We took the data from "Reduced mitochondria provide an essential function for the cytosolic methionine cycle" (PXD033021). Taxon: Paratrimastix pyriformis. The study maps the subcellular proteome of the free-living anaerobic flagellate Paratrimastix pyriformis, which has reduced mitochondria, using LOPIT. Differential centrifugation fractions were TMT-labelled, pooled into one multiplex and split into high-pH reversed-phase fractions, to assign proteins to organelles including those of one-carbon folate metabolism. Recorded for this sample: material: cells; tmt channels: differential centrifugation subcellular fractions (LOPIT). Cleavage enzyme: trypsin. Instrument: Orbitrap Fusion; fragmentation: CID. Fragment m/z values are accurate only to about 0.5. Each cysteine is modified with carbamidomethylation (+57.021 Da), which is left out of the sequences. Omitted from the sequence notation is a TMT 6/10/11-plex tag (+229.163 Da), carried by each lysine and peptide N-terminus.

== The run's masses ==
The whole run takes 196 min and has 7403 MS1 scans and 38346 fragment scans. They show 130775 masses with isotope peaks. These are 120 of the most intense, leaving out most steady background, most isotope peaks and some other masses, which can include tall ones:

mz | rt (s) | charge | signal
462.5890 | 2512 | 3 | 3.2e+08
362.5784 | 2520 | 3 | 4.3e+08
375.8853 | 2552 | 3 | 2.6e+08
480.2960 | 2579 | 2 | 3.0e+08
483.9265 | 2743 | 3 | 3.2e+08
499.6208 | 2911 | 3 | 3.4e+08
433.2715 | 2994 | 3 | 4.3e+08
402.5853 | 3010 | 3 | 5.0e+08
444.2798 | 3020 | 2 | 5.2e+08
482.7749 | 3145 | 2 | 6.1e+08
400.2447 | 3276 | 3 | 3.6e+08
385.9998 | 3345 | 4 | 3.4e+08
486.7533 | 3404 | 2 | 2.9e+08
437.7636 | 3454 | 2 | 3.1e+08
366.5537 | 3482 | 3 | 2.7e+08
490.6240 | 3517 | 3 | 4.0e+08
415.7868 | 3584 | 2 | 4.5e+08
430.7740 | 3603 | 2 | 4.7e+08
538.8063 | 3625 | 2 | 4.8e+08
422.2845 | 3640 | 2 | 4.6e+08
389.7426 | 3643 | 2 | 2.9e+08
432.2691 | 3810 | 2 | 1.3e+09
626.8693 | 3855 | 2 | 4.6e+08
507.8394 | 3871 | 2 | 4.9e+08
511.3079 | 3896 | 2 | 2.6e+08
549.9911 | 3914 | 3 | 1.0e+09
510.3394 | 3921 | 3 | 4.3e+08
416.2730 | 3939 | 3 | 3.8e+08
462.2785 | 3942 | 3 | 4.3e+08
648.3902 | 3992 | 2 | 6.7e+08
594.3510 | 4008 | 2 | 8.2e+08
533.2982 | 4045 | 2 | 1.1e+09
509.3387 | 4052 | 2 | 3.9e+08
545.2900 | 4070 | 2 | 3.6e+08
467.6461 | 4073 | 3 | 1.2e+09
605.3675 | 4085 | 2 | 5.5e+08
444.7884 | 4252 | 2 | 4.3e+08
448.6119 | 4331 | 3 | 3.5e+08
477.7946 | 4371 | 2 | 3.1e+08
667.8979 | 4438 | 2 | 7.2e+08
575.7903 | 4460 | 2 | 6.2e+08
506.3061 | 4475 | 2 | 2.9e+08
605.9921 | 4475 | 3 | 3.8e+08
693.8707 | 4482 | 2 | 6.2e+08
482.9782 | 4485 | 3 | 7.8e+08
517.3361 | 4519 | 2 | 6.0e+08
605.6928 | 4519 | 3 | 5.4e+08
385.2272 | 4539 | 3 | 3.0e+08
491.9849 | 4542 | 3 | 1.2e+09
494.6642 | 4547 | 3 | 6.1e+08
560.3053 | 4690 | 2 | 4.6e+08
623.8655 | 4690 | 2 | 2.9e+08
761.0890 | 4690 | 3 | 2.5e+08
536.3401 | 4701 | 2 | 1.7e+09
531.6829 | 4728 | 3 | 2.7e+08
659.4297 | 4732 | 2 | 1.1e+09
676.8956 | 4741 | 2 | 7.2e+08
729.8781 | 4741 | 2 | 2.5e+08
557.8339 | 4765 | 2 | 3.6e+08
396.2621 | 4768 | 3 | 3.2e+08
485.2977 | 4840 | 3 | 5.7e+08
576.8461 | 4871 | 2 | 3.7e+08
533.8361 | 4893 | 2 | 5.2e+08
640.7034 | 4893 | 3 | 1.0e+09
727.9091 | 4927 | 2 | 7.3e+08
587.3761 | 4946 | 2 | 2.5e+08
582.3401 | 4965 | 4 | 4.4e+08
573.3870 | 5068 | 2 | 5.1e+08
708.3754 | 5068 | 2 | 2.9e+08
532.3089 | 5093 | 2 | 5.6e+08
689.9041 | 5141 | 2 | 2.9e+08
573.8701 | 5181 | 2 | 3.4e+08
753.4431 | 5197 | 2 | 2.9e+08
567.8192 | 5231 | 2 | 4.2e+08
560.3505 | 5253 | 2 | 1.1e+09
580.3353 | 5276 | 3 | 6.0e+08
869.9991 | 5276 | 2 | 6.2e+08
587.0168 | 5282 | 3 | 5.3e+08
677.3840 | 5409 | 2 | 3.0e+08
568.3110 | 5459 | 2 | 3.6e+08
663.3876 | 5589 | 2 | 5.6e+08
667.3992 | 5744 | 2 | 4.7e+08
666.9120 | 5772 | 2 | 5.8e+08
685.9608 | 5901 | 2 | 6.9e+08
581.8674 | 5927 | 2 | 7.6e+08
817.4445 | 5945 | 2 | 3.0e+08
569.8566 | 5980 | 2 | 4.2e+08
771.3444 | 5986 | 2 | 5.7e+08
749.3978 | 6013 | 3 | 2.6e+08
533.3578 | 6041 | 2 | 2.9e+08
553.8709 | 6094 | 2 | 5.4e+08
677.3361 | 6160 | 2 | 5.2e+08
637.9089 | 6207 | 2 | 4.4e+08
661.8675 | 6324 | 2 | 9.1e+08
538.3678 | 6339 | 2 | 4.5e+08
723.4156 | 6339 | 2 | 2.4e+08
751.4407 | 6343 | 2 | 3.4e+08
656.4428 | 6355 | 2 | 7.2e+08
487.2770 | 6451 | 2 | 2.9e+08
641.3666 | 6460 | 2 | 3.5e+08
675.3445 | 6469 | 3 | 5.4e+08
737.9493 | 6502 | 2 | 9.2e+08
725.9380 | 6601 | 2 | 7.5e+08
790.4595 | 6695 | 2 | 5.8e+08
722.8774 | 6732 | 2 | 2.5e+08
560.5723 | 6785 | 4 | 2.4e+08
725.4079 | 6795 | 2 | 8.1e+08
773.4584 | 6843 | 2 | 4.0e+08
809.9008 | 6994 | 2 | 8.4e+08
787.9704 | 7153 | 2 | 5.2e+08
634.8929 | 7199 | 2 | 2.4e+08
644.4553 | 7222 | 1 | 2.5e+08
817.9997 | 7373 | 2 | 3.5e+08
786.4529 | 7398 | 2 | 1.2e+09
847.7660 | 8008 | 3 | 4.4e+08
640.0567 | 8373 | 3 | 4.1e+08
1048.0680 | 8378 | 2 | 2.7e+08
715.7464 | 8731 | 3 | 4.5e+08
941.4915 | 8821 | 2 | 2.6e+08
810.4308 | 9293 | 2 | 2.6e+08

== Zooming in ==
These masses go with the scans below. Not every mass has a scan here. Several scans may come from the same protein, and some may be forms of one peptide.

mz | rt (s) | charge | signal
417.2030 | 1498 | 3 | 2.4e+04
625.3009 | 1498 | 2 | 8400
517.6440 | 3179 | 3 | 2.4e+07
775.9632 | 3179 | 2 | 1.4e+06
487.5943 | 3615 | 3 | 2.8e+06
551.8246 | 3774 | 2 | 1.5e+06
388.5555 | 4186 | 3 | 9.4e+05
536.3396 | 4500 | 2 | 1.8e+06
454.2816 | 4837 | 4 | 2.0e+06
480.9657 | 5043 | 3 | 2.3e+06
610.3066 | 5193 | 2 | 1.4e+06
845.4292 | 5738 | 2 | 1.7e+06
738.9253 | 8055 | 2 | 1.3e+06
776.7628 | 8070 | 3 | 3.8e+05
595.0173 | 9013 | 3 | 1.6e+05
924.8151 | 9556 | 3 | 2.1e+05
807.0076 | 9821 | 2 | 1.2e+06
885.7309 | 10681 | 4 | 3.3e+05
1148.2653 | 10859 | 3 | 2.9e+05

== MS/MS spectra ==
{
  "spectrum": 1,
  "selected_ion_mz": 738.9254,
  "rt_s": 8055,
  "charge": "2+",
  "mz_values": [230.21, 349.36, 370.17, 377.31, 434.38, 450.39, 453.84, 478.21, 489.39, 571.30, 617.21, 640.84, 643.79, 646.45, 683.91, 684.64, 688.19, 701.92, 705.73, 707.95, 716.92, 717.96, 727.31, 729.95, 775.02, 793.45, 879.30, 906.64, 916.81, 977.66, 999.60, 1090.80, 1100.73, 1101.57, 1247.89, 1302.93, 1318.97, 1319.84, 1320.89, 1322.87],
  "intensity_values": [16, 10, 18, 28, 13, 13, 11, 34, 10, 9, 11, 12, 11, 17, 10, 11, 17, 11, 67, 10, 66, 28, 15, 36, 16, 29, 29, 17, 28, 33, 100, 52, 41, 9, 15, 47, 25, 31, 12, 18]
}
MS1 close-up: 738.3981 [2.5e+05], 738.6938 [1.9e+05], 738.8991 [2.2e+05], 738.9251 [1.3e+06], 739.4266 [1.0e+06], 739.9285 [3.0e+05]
Hits:
- FTPAFLALPDR (confidence 99%)
Protein: Uncharacterized protein (PAPYR_2963, A0ABQ8UT65)
Peak annotations: y5 at 571.30, y6 at 684.64, y9 at 999.60, y10 at 1100.73, b1 at 377.31, b2 at 478.21, b4 at 646.45, b5 at 793.45, b6 at 906.64, b7 at 977.66, b8 at 1090.80, b10 at 1302.93, y3-NH3 at 370.17, a1 at 349.36, a2 at 450.39, p-H2O²⁺ at 729.95, y10 isotope at 1101.57

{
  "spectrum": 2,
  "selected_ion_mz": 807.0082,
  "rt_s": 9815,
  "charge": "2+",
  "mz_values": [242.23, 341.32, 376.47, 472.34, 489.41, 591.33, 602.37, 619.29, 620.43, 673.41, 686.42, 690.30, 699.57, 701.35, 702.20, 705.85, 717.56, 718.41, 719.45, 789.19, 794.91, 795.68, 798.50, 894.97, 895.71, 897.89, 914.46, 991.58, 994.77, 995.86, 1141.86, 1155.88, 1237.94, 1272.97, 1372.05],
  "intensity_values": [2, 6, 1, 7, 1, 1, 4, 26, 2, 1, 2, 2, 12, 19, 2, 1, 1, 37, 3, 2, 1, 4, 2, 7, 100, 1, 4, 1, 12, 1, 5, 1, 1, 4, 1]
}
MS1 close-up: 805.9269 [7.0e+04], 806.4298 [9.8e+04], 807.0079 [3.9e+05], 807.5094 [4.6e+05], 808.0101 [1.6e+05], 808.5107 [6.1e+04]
Hits:
- AATDLNVPILK (confidence 70%)
Protein: BRCT domain-containing protein (PAPYR_6200, A0ABQ8UKT3), if the peptide is right
Peak annotations: y3 at 602.37, y4 at 699.57, b5 at 701.35, b7 at 914.46, y2-NH3 at 472.34, b5 isotope at 702.20

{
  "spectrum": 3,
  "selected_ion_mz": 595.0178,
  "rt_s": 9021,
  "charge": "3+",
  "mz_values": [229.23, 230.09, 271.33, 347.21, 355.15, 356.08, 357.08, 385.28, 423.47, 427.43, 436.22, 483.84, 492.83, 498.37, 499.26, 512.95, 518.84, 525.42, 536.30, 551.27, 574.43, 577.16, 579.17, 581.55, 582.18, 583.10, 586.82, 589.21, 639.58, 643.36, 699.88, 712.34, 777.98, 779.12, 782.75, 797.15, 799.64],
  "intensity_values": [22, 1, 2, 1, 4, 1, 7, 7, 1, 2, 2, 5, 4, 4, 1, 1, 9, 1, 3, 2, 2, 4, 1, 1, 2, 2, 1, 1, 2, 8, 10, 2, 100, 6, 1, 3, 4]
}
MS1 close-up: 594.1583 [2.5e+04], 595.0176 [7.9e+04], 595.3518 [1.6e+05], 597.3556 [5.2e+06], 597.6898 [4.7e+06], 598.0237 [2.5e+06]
Hits:
- VPVNMTLSDVLRPL (confidence 99%)
Protein: U-box domain-containing protein (PAPYR_4097, A0ABQ8UQ88)
Peak annotations: y2 at 229.23, y3 at 385.28, y4 at 498.37, y6 at 712.34, y7 at 799.64, b7²⁺ at 492.83, b8²⁺ at 536.30, b10²⁺ at 643.36, b11²⁺ at 699.88, b12²⁺ at 777.98, b7-H2O²⁺ at 483.84, y4 isotope at 499.26

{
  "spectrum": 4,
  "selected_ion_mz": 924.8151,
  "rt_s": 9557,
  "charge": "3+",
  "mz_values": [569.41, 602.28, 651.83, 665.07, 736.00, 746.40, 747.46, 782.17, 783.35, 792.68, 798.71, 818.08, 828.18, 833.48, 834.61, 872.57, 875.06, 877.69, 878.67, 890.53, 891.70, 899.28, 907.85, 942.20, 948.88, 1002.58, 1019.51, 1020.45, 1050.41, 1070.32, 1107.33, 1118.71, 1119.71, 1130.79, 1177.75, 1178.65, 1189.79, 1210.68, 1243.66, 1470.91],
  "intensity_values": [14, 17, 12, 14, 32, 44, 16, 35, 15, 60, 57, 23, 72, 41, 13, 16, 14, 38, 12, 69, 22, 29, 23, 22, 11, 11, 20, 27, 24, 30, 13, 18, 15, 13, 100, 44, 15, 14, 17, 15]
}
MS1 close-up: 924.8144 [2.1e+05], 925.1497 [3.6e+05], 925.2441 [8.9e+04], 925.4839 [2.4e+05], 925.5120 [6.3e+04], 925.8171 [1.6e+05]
Hits:
- EPITDGYGDPPVLAVEGSPFDVLR (confidence 90%)
Protein: Uncharacterized protein (PAPYR_9569, A0ABQ8U839)
Peak annotations: y6 at 746.40, y7 at 833.48, y8 at 890.53, y9 at 1019.51, y10 at 1118.71, y11 at 1189.79, y12²⁺ at 651.83, y15²⁺ at 798.71, b3 at 569.41, b9 at 1177.75, b12 at 1470.91, b12²⁺ at 736.00, b13²⁺ at 792.68, b14²⁺ at 828.18, b15²⁺ at 877.69, b16²⁺ at 942.20, y8-H2O at 872.57, y9-NH3 at 1002.58, y6 isotope at 747.46, y7 isotope at 834.61, y8 isotope at 891.70, y10 isotope at 1119.71, b9 isotope at 1178.65

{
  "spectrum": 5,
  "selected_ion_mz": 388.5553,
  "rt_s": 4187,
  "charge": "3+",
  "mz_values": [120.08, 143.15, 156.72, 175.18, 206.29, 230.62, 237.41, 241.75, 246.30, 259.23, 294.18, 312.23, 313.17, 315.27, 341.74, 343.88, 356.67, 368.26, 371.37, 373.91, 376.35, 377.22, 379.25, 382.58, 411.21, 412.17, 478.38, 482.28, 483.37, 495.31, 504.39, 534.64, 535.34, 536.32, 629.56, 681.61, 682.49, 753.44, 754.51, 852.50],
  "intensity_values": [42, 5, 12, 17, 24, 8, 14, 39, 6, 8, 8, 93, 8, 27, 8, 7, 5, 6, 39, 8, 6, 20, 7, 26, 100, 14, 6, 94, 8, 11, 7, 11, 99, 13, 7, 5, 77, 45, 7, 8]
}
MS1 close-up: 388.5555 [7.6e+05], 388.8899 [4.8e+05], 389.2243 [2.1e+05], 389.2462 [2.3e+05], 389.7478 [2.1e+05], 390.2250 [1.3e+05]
Hits:
- FTGFAVHR (confidence 99%)
Protein: Transducin family protein (PAPYR_9704, A0ABQ8U7Q8)
Peak annotations: y1 at 175.18, y2 at 312.23, y2²⁺ at 156.72, y3 at 411.21, y3²⁺ at 206.29, y4 at 482.28, y4²⁺ at 241.75, y5²⁺ at 315.27, y6²⁺ at 343.88, b1 at 377.22, b2 at 478.38, b3 at 535.34, b4 at 682.49, b4²⁺ at 341.74, b5 at 753.44, b6 at 852.50, b7²⁺ at 495.31, y2-H2O at 294.18, b5-H2O²⁺ at 368.26, p-H2O³⁺ at 382.58, imm(F) at 120.08, y3 isotope at 412.17, y4 isotope at 483.37, b3 isotope at 536.32, b5 isotope at 754.51

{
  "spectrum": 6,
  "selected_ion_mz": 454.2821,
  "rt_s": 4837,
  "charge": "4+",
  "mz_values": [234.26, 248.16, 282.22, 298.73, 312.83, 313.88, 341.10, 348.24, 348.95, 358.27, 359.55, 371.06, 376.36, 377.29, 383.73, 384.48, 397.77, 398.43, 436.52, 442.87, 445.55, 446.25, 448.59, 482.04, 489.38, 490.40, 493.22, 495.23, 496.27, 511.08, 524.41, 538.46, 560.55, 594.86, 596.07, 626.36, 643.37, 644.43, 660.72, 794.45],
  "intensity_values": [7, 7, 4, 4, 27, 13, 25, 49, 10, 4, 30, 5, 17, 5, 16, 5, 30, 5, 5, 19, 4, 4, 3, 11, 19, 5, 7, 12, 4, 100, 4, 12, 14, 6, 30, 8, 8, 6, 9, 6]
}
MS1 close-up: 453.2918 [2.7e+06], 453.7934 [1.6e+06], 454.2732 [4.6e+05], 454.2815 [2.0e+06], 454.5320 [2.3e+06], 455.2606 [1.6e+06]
Hits: no confident match

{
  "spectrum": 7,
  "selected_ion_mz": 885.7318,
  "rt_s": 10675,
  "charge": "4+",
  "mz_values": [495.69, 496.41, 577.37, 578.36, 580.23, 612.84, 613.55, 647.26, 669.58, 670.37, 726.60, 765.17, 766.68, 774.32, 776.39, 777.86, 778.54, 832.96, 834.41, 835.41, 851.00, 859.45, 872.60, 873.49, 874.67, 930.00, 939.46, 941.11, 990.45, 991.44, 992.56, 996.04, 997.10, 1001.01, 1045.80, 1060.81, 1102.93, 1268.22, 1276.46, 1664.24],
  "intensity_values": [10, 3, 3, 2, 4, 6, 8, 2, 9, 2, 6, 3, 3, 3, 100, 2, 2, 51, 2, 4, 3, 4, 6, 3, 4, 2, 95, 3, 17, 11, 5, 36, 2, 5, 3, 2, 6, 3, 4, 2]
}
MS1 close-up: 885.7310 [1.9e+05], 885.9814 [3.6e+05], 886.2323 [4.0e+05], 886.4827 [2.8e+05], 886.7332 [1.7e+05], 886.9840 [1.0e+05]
Hits:
- TLLTDVPLAALNVLPPPPAADQLPQDADSMAR (confidence 60%)
Protein: U-box domain-containing protein (PAPYR_4097, A0ABQ8UQ88), if the peptide is right
Peak annotations: y7 at 765.17, y9 at 990.45, y9²⁺ at 495.69, b6 at 872.60, b11²⁺ at 669.58, b13²⁺ at 776.39, y16-H2O²⁺ or b14²⁺ at 832.96, b6 isotope at 873.49, y9 isotope at 991.44

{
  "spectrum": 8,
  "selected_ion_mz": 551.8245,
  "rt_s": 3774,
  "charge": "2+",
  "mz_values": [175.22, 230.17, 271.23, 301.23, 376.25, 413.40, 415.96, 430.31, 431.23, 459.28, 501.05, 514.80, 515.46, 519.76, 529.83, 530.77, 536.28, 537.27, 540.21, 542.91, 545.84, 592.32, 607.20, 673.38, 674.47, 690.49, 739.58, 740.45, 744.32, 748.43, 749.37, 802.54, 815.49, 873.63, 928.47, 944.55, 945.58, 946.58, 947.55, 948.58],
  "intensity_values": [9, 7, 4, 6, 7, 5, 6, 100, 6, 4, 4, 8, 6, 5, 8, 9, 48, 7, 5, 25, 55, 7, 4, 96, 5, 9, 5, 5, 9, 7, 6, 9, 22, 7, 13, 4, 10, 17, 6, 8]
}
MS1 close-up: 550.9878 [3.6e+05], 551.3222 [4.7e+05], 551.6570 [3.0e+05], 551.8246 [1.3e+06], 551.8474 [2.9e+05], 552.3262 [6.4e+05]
Hits:
- AGTVDAALR (confidence 99%)
Protein: E3 ubiquitin protein ligase (PAPYR_3545, A0ABQ8UPF6)
Peak annotations: y1 at 175.22, y4 at 430.31, y8 at 802.54, b1 at 301.23, b3 at 459.28, b5 at 673.38, b6 at 744.32, b7 at 815.49, b8 at 928.47, y2-NH3 at 271.23, y4-NH3 at 413.40, p-H2O²⁺ at 542.91, b5 isotope at 674.47

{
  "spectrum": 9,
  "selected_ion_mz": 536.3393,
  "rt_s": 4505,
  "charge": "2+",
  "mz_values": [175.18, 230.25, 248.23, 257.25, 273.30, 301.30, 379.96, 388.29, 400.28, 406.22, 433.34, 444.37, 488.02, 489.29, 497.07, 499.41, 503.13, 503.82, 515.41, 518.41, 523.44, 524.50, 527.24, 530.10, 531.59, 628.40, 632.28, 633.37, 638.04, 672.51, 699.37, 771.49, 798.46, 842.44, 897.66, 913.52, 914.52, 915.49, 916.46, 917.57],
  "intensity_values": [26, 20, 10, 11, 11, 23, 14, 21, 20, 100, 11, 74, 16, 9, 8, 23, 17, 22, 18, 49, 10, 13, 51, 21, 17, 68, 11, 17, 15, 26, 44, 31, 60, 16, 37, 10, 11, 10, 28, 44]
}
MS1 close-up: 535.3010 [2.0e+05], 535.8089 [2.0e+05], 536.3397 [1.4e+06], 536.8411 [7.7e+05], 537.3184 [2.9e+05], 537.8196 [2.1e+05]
Hits:
- AVVEAVVR (confidence 99%)
Protein: Pre-mRNA-splicing factor ATP-dependent RNA helicase prp16 (PAPYR_6608, A0ABQ8UET9)
Peak annotations: y1 at 175.18, y4 at 444.37, y6 at 672.51, y7 at 771.49, b1 at 301.30, b2 at 400.28, b3 at 499.41, b4 at 628.40, b5 at 699.37, b6 at 798.46, b7 at 897.66, y2-NH3 at 257.25, a1 at 273.30, p-H2O²⁺ at 527.24

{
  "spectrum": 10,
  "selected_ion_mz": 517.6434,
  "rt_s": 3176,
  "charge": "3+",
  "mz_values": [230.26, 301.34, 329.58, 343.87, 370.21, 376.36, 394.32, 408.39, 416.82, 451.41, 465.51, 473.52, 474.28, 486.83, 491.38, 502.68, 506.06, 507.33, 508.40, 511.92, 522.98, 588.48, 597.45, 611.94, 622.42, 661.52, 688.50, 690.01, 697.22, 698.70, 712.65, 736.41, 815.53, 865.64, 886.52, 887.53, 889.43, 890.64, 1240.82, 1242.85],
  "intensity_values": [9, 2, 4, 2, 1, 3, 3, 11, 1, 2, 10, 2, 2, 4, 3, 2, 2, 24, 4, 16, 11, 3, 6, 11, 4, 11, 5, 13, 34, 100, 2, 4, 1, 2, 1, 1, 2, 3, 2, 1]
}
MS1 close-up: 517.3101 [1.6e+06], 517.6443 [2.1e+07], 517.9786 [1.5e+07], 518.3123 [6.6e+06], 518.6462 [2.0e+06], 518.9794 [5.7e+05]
Hits:
- VKENDMK (confidence 99%)
Protein: Large subunit ribosomal protein L21e (PAPYR_6954, A0ABQ8ULE5)
Peak annotations: y1 at 376.36, y2 at 507.33, y3 at 622.42, y4 at 736.41, y6²⁺ at 611.94, b2²⁺ at 343.87, b4²⁺ at 465.51, b5²⁺ at 522.98, b6²⁺ at 588.48, b3²⁺ or y6³⁺ at 408.39, p-H2O³⁺ at 511.92, y2 isotope at 508.40

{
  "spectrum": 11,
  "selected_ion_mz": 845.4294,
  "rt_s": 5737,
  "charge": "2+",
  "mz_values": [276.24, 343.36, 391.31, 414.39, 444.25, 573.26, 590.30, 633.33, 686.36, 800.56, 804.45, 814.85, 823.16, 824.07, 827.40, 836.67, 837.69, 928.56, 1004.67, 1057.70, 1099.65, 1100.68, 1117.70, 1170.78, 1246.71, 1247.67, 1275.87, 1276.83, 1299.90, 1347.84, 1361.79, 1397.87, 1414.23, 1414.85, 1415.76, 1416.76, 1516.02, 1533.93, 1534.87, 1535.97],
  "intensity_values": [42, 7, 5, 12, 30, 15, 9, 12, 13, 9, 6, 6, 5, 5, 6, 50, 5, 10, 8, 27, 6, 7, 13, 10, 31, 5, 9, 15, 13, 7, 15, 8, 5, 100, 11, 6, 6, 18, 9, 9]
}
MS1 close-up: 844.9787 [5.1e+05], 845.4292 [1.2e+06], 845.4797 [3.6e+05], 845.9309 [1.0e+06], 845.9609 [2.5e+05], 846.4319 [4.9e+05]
Hits:
- VDELNQELEDTR (confidence 99%)
Protein: E3 ubiquitin protein ligase (PAPYR_3545, A0ABQ8UPF6)
Peak annotations: y2 at 276.24, y3 at 391.31, y5 at 633.33, y8 at 1004.67, y9 at 1117.70, y10 at 1246.71, y11 at 1361.79, b2 at 444.25, b3 at 573.26, b4 at 686.36, b5 at 800.56, b6 at 928.56, b7 at 1057.70, b8 at 1170.78, b9 at 1299.90, b10 at 1414.85, b11 at 1516.02, y9-H2O at 1099.65, y9-NH3 at 1100.68, b10-NH3 at 1397.87, p-H2O²⁺ at 836.67, y10 isotope at 1247.67, b10 isotope at 1415.76

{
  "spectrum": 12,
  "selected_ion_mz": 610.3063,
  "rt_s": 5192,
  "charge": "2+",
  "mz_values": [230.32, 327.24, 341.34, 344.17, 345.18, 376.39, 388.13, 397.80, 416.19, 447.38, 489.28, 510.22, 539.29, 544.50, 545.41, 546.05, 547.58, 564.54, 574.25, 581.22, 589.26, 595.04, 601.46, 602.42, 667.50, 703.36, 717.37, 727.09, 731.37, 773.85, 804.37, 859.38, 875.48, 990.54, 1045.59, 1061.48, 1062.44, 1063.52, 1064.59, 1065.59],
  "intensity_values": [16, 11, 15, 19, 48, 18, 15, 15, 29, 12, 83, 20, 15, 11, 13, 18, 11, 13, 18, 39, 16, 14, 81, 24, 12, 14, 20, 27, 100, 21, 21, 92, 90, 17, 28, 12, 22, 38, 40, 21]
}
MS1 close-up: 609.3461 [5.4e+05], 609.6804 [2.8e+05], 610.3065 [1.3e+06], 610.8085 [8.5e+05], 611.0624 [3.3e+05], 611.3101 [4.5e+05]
Hits:
- DAWEQWR (confidence 99%)
Protein: U-box domain-containing protein (PAPYR_4097, A0ABQ8UQ88)
Peak annotations: y3 at 489.28, y5 at 804.37, y6 at 875.48, b1 at 345.18, b2 at 416.19, b4 at 731.37, b5 at 859.38, b6 at 1045.59, y2-NH3 at 344.17, a2 at 388.13, a3 at 574.25, a4 at 703.36, p-H2O²⁺ at 601.46

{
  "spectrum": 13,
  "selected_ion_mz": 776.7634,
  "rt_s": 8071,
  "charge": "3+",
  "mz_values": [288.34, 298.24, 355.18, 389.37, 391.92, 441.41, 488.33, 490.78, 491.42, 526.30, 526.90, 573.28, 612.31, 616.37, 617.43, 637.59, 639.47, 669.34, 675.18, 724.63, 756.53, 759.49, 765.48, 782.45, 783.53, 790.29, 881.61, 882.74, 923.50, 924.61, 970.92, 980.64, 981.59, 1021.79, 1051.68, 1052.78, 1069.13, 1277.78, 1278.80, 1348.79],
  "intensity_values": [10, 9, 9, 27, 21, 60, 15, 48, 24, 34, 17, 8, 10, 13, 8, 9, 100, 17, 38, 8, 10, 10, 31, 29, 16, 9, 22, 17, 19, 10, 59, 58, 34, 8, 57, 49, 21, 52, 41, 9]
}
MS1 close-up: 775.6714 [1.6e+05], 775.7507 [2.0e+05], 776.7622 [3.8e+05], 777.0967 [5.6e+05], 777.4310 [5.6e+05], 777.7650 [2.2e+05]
Hits:
- GDPLGLVVAPAEGGSYQVTIR (confidence 99%)
Protein: Bardet-Biedl syndrome 2 protein (PAPYR_3227, A0ABQ8UN31)
Peak annotations: y2 at 288.34, y3 at 389.37, y4 at 488.33, y5 at 616.37, y8 at 923.50, y12 at 1277.78, y12²⁺ at 639.47, y14²⁺ at 724.63, y20²⁺ at 1021.79, b4 at 612.31, b5 at 669.34, b6 at 782.45, b6²⁺ at 391.92, b7 at 881.61, b7²⁺ at 441.41, b9 at 1051.68, b18²⁺ at 970.92, y9²⁺ or b8²⁺ at 490.78, y13²⁺ or b12²⁺ at 675.18, b8 or y9 at 980.64, b12 or y13 at 1348.79, b6 isotope at 783.53, y8 isotope at 924.61, y12 isotope at 1278.80

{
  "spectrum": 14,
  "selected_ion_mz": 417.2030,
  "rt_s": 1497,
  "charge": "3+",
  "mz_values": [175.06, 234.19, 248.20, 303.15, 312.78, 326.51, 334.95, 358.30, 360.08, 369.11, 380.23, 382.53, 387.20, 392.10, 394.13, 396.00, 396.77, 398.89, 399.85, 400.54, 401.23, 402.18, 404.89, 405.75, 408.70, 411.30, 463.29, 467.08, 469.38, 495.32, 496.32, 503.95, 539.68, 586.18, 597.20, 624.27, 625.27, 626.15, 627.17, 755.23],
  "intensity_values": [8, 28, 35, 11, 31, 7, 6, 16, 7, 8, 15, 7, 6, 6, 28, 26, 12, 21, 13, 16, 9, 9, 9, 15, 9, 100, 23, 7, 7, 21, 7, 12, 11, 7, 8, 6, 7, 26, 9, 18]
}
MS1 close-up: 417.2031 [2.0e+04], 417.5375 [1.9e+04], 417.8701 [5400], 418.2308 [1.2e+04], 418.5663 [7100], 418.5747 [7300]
Hits:
- GAHEYCQR (confidence 95%)
Protein: Pre-mRNA-splicing factor ATP-dependent RNA helicase prp16 (PAPYR_6608, A0ABQ8UET9)
Peak annotations: y1 at 175.06, y2 at 303.15, y3 at 463.29, y4 at 626.15, y5 at 755.23, b2 at 358.30, b3 at 495.32, b3²⁺ at 248.20, b4 at 624.27, b4²⁺ at 312.78, b5²⁺ at 394.13, p-H2O³⁺ at 411.30, b3 isotope at 496.32, y4 isotope at 627.17

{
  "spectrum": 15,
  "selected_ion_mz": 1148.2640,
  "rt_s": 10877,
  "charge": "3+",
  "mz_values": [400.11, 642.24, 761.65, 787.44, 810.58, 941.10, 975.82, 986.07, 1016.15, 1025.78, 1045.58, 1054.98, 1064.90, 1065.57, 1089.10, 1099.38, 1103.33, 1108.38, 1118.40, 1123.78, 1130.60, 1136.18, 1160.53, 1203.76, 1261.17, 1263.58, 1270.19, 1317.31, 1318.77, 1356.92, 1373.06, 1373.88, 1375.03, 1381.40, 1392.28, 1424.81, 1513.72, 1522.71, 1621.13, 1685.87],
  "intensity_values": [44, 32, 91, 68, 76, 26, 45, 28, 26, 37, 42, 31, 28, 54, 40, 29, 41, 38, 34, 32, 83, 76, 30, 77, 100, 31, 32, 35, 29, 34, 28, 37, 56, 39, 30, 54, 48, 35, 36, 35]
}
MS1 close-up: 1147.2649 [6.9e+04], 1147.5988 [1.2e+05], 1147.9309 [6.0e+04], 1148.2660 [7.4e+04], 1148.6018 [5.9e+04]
Hits: unknown

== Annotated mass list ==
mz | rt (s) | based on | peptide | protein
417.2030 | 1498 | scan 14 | GAHEYCQR | Pre-mRNA-splicing factor ATP-dependent RNA helicase prp16 (A0ABQ8UET9)
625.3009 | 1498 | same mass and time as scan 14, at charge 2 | GAHEYCQR | Pre-mRNA-splicing factor ATP-dependent RNA helicase prp16 (A0ABQ8UET9)
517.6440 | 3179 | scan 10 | VKENDMK | Large subunit ribosomal protein L21e (A0ABQ8ULE5)
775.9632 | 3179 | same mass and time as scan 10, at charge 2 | VKENDMK | Large subunit ribosomal protein L21e (A0ABQ8ULE5)
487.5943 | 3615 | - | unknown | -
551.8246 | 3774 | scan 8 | AGTVDAALR | E3 ubiquitin protein ligase (A0ABQ8UPF6)
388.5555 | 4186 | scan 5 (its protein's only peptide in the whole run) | FTGFAVHR | Transducin family protein (A0ABQ8U7Q8) (rests on one peptide)
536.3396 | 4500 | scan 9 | AVVEAVVR | Pre-mRNA-splicing factor ATP-dependent RNA helicase prp16 (A0ABQ8UET9)
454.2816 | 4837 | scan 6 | unknown | -
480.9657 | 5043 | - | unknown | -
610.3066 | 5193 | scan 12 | DAWEQWR | U-box domain-containing protein (A0ABQ8UQ88)
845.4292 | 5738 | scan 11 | VDELNQELEDTR | E3 ubiquitin protein ligase (A0ABQ8UPF6)
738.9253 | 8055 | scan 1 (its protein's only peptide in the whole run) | FTPAFLALPDR | Uncharacterized protein (A0ABQ8UT65) (rests on one peptide)
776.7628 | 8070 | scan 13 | GDPLGLVVAPAEGGSYQVTIR | Bardet-Biedl syndrome 2 protein (A0ABQ8UN31)
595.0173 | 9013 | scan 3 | VPVNMTLSDVLRPL | U-box domain-containing protein (A0ABQ8UQ88)
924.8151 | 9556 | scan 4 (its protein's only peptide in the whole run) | EPITDGYGDPPVLAVEGSPFDVLR | Uncharacterized protein (A0ABQ8U839) (rests on one peptide)
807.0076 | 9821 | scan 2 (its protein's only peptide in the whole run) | AATDLNVPILK (uncertain) | BRCT domain-containing protein (A0ABQ8UKT3), if the peptide is right (rests on one peptide)
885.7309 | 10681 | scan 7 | TLLTDVPLAALNVLPPPPAADQLPQDADSMAR (uncertain) | U-box domain-containing protein (A0ABQ8UQ88), if the peptide is right
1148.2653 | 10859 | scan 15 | unknown | -

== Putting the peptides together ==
- Scans 3 and 12: 2 peptides of U-box domain-containing protein (PAPYR_4097, A0ABQ8UQ88). These scans cover residues 70-76 and 460-473 of its 917 residues. Scan 7 may belong here too.
- Scans 8 and 11: 2 peptides of E3 ubiquitin protein ligase (PAPYR_3545, A0ABQ8UPF6). These scans cover residues 169-177 and 222-233 of its 961 residues.
- Scans 9 and 14: 2 peptides of Pre-mRNA-splicing factor ATP-dependent RNA helicase prp16 (PAPYR_6608, A0ABQ8UET9). These scans cover residues 273-280 and 610-617 of its 898 residues.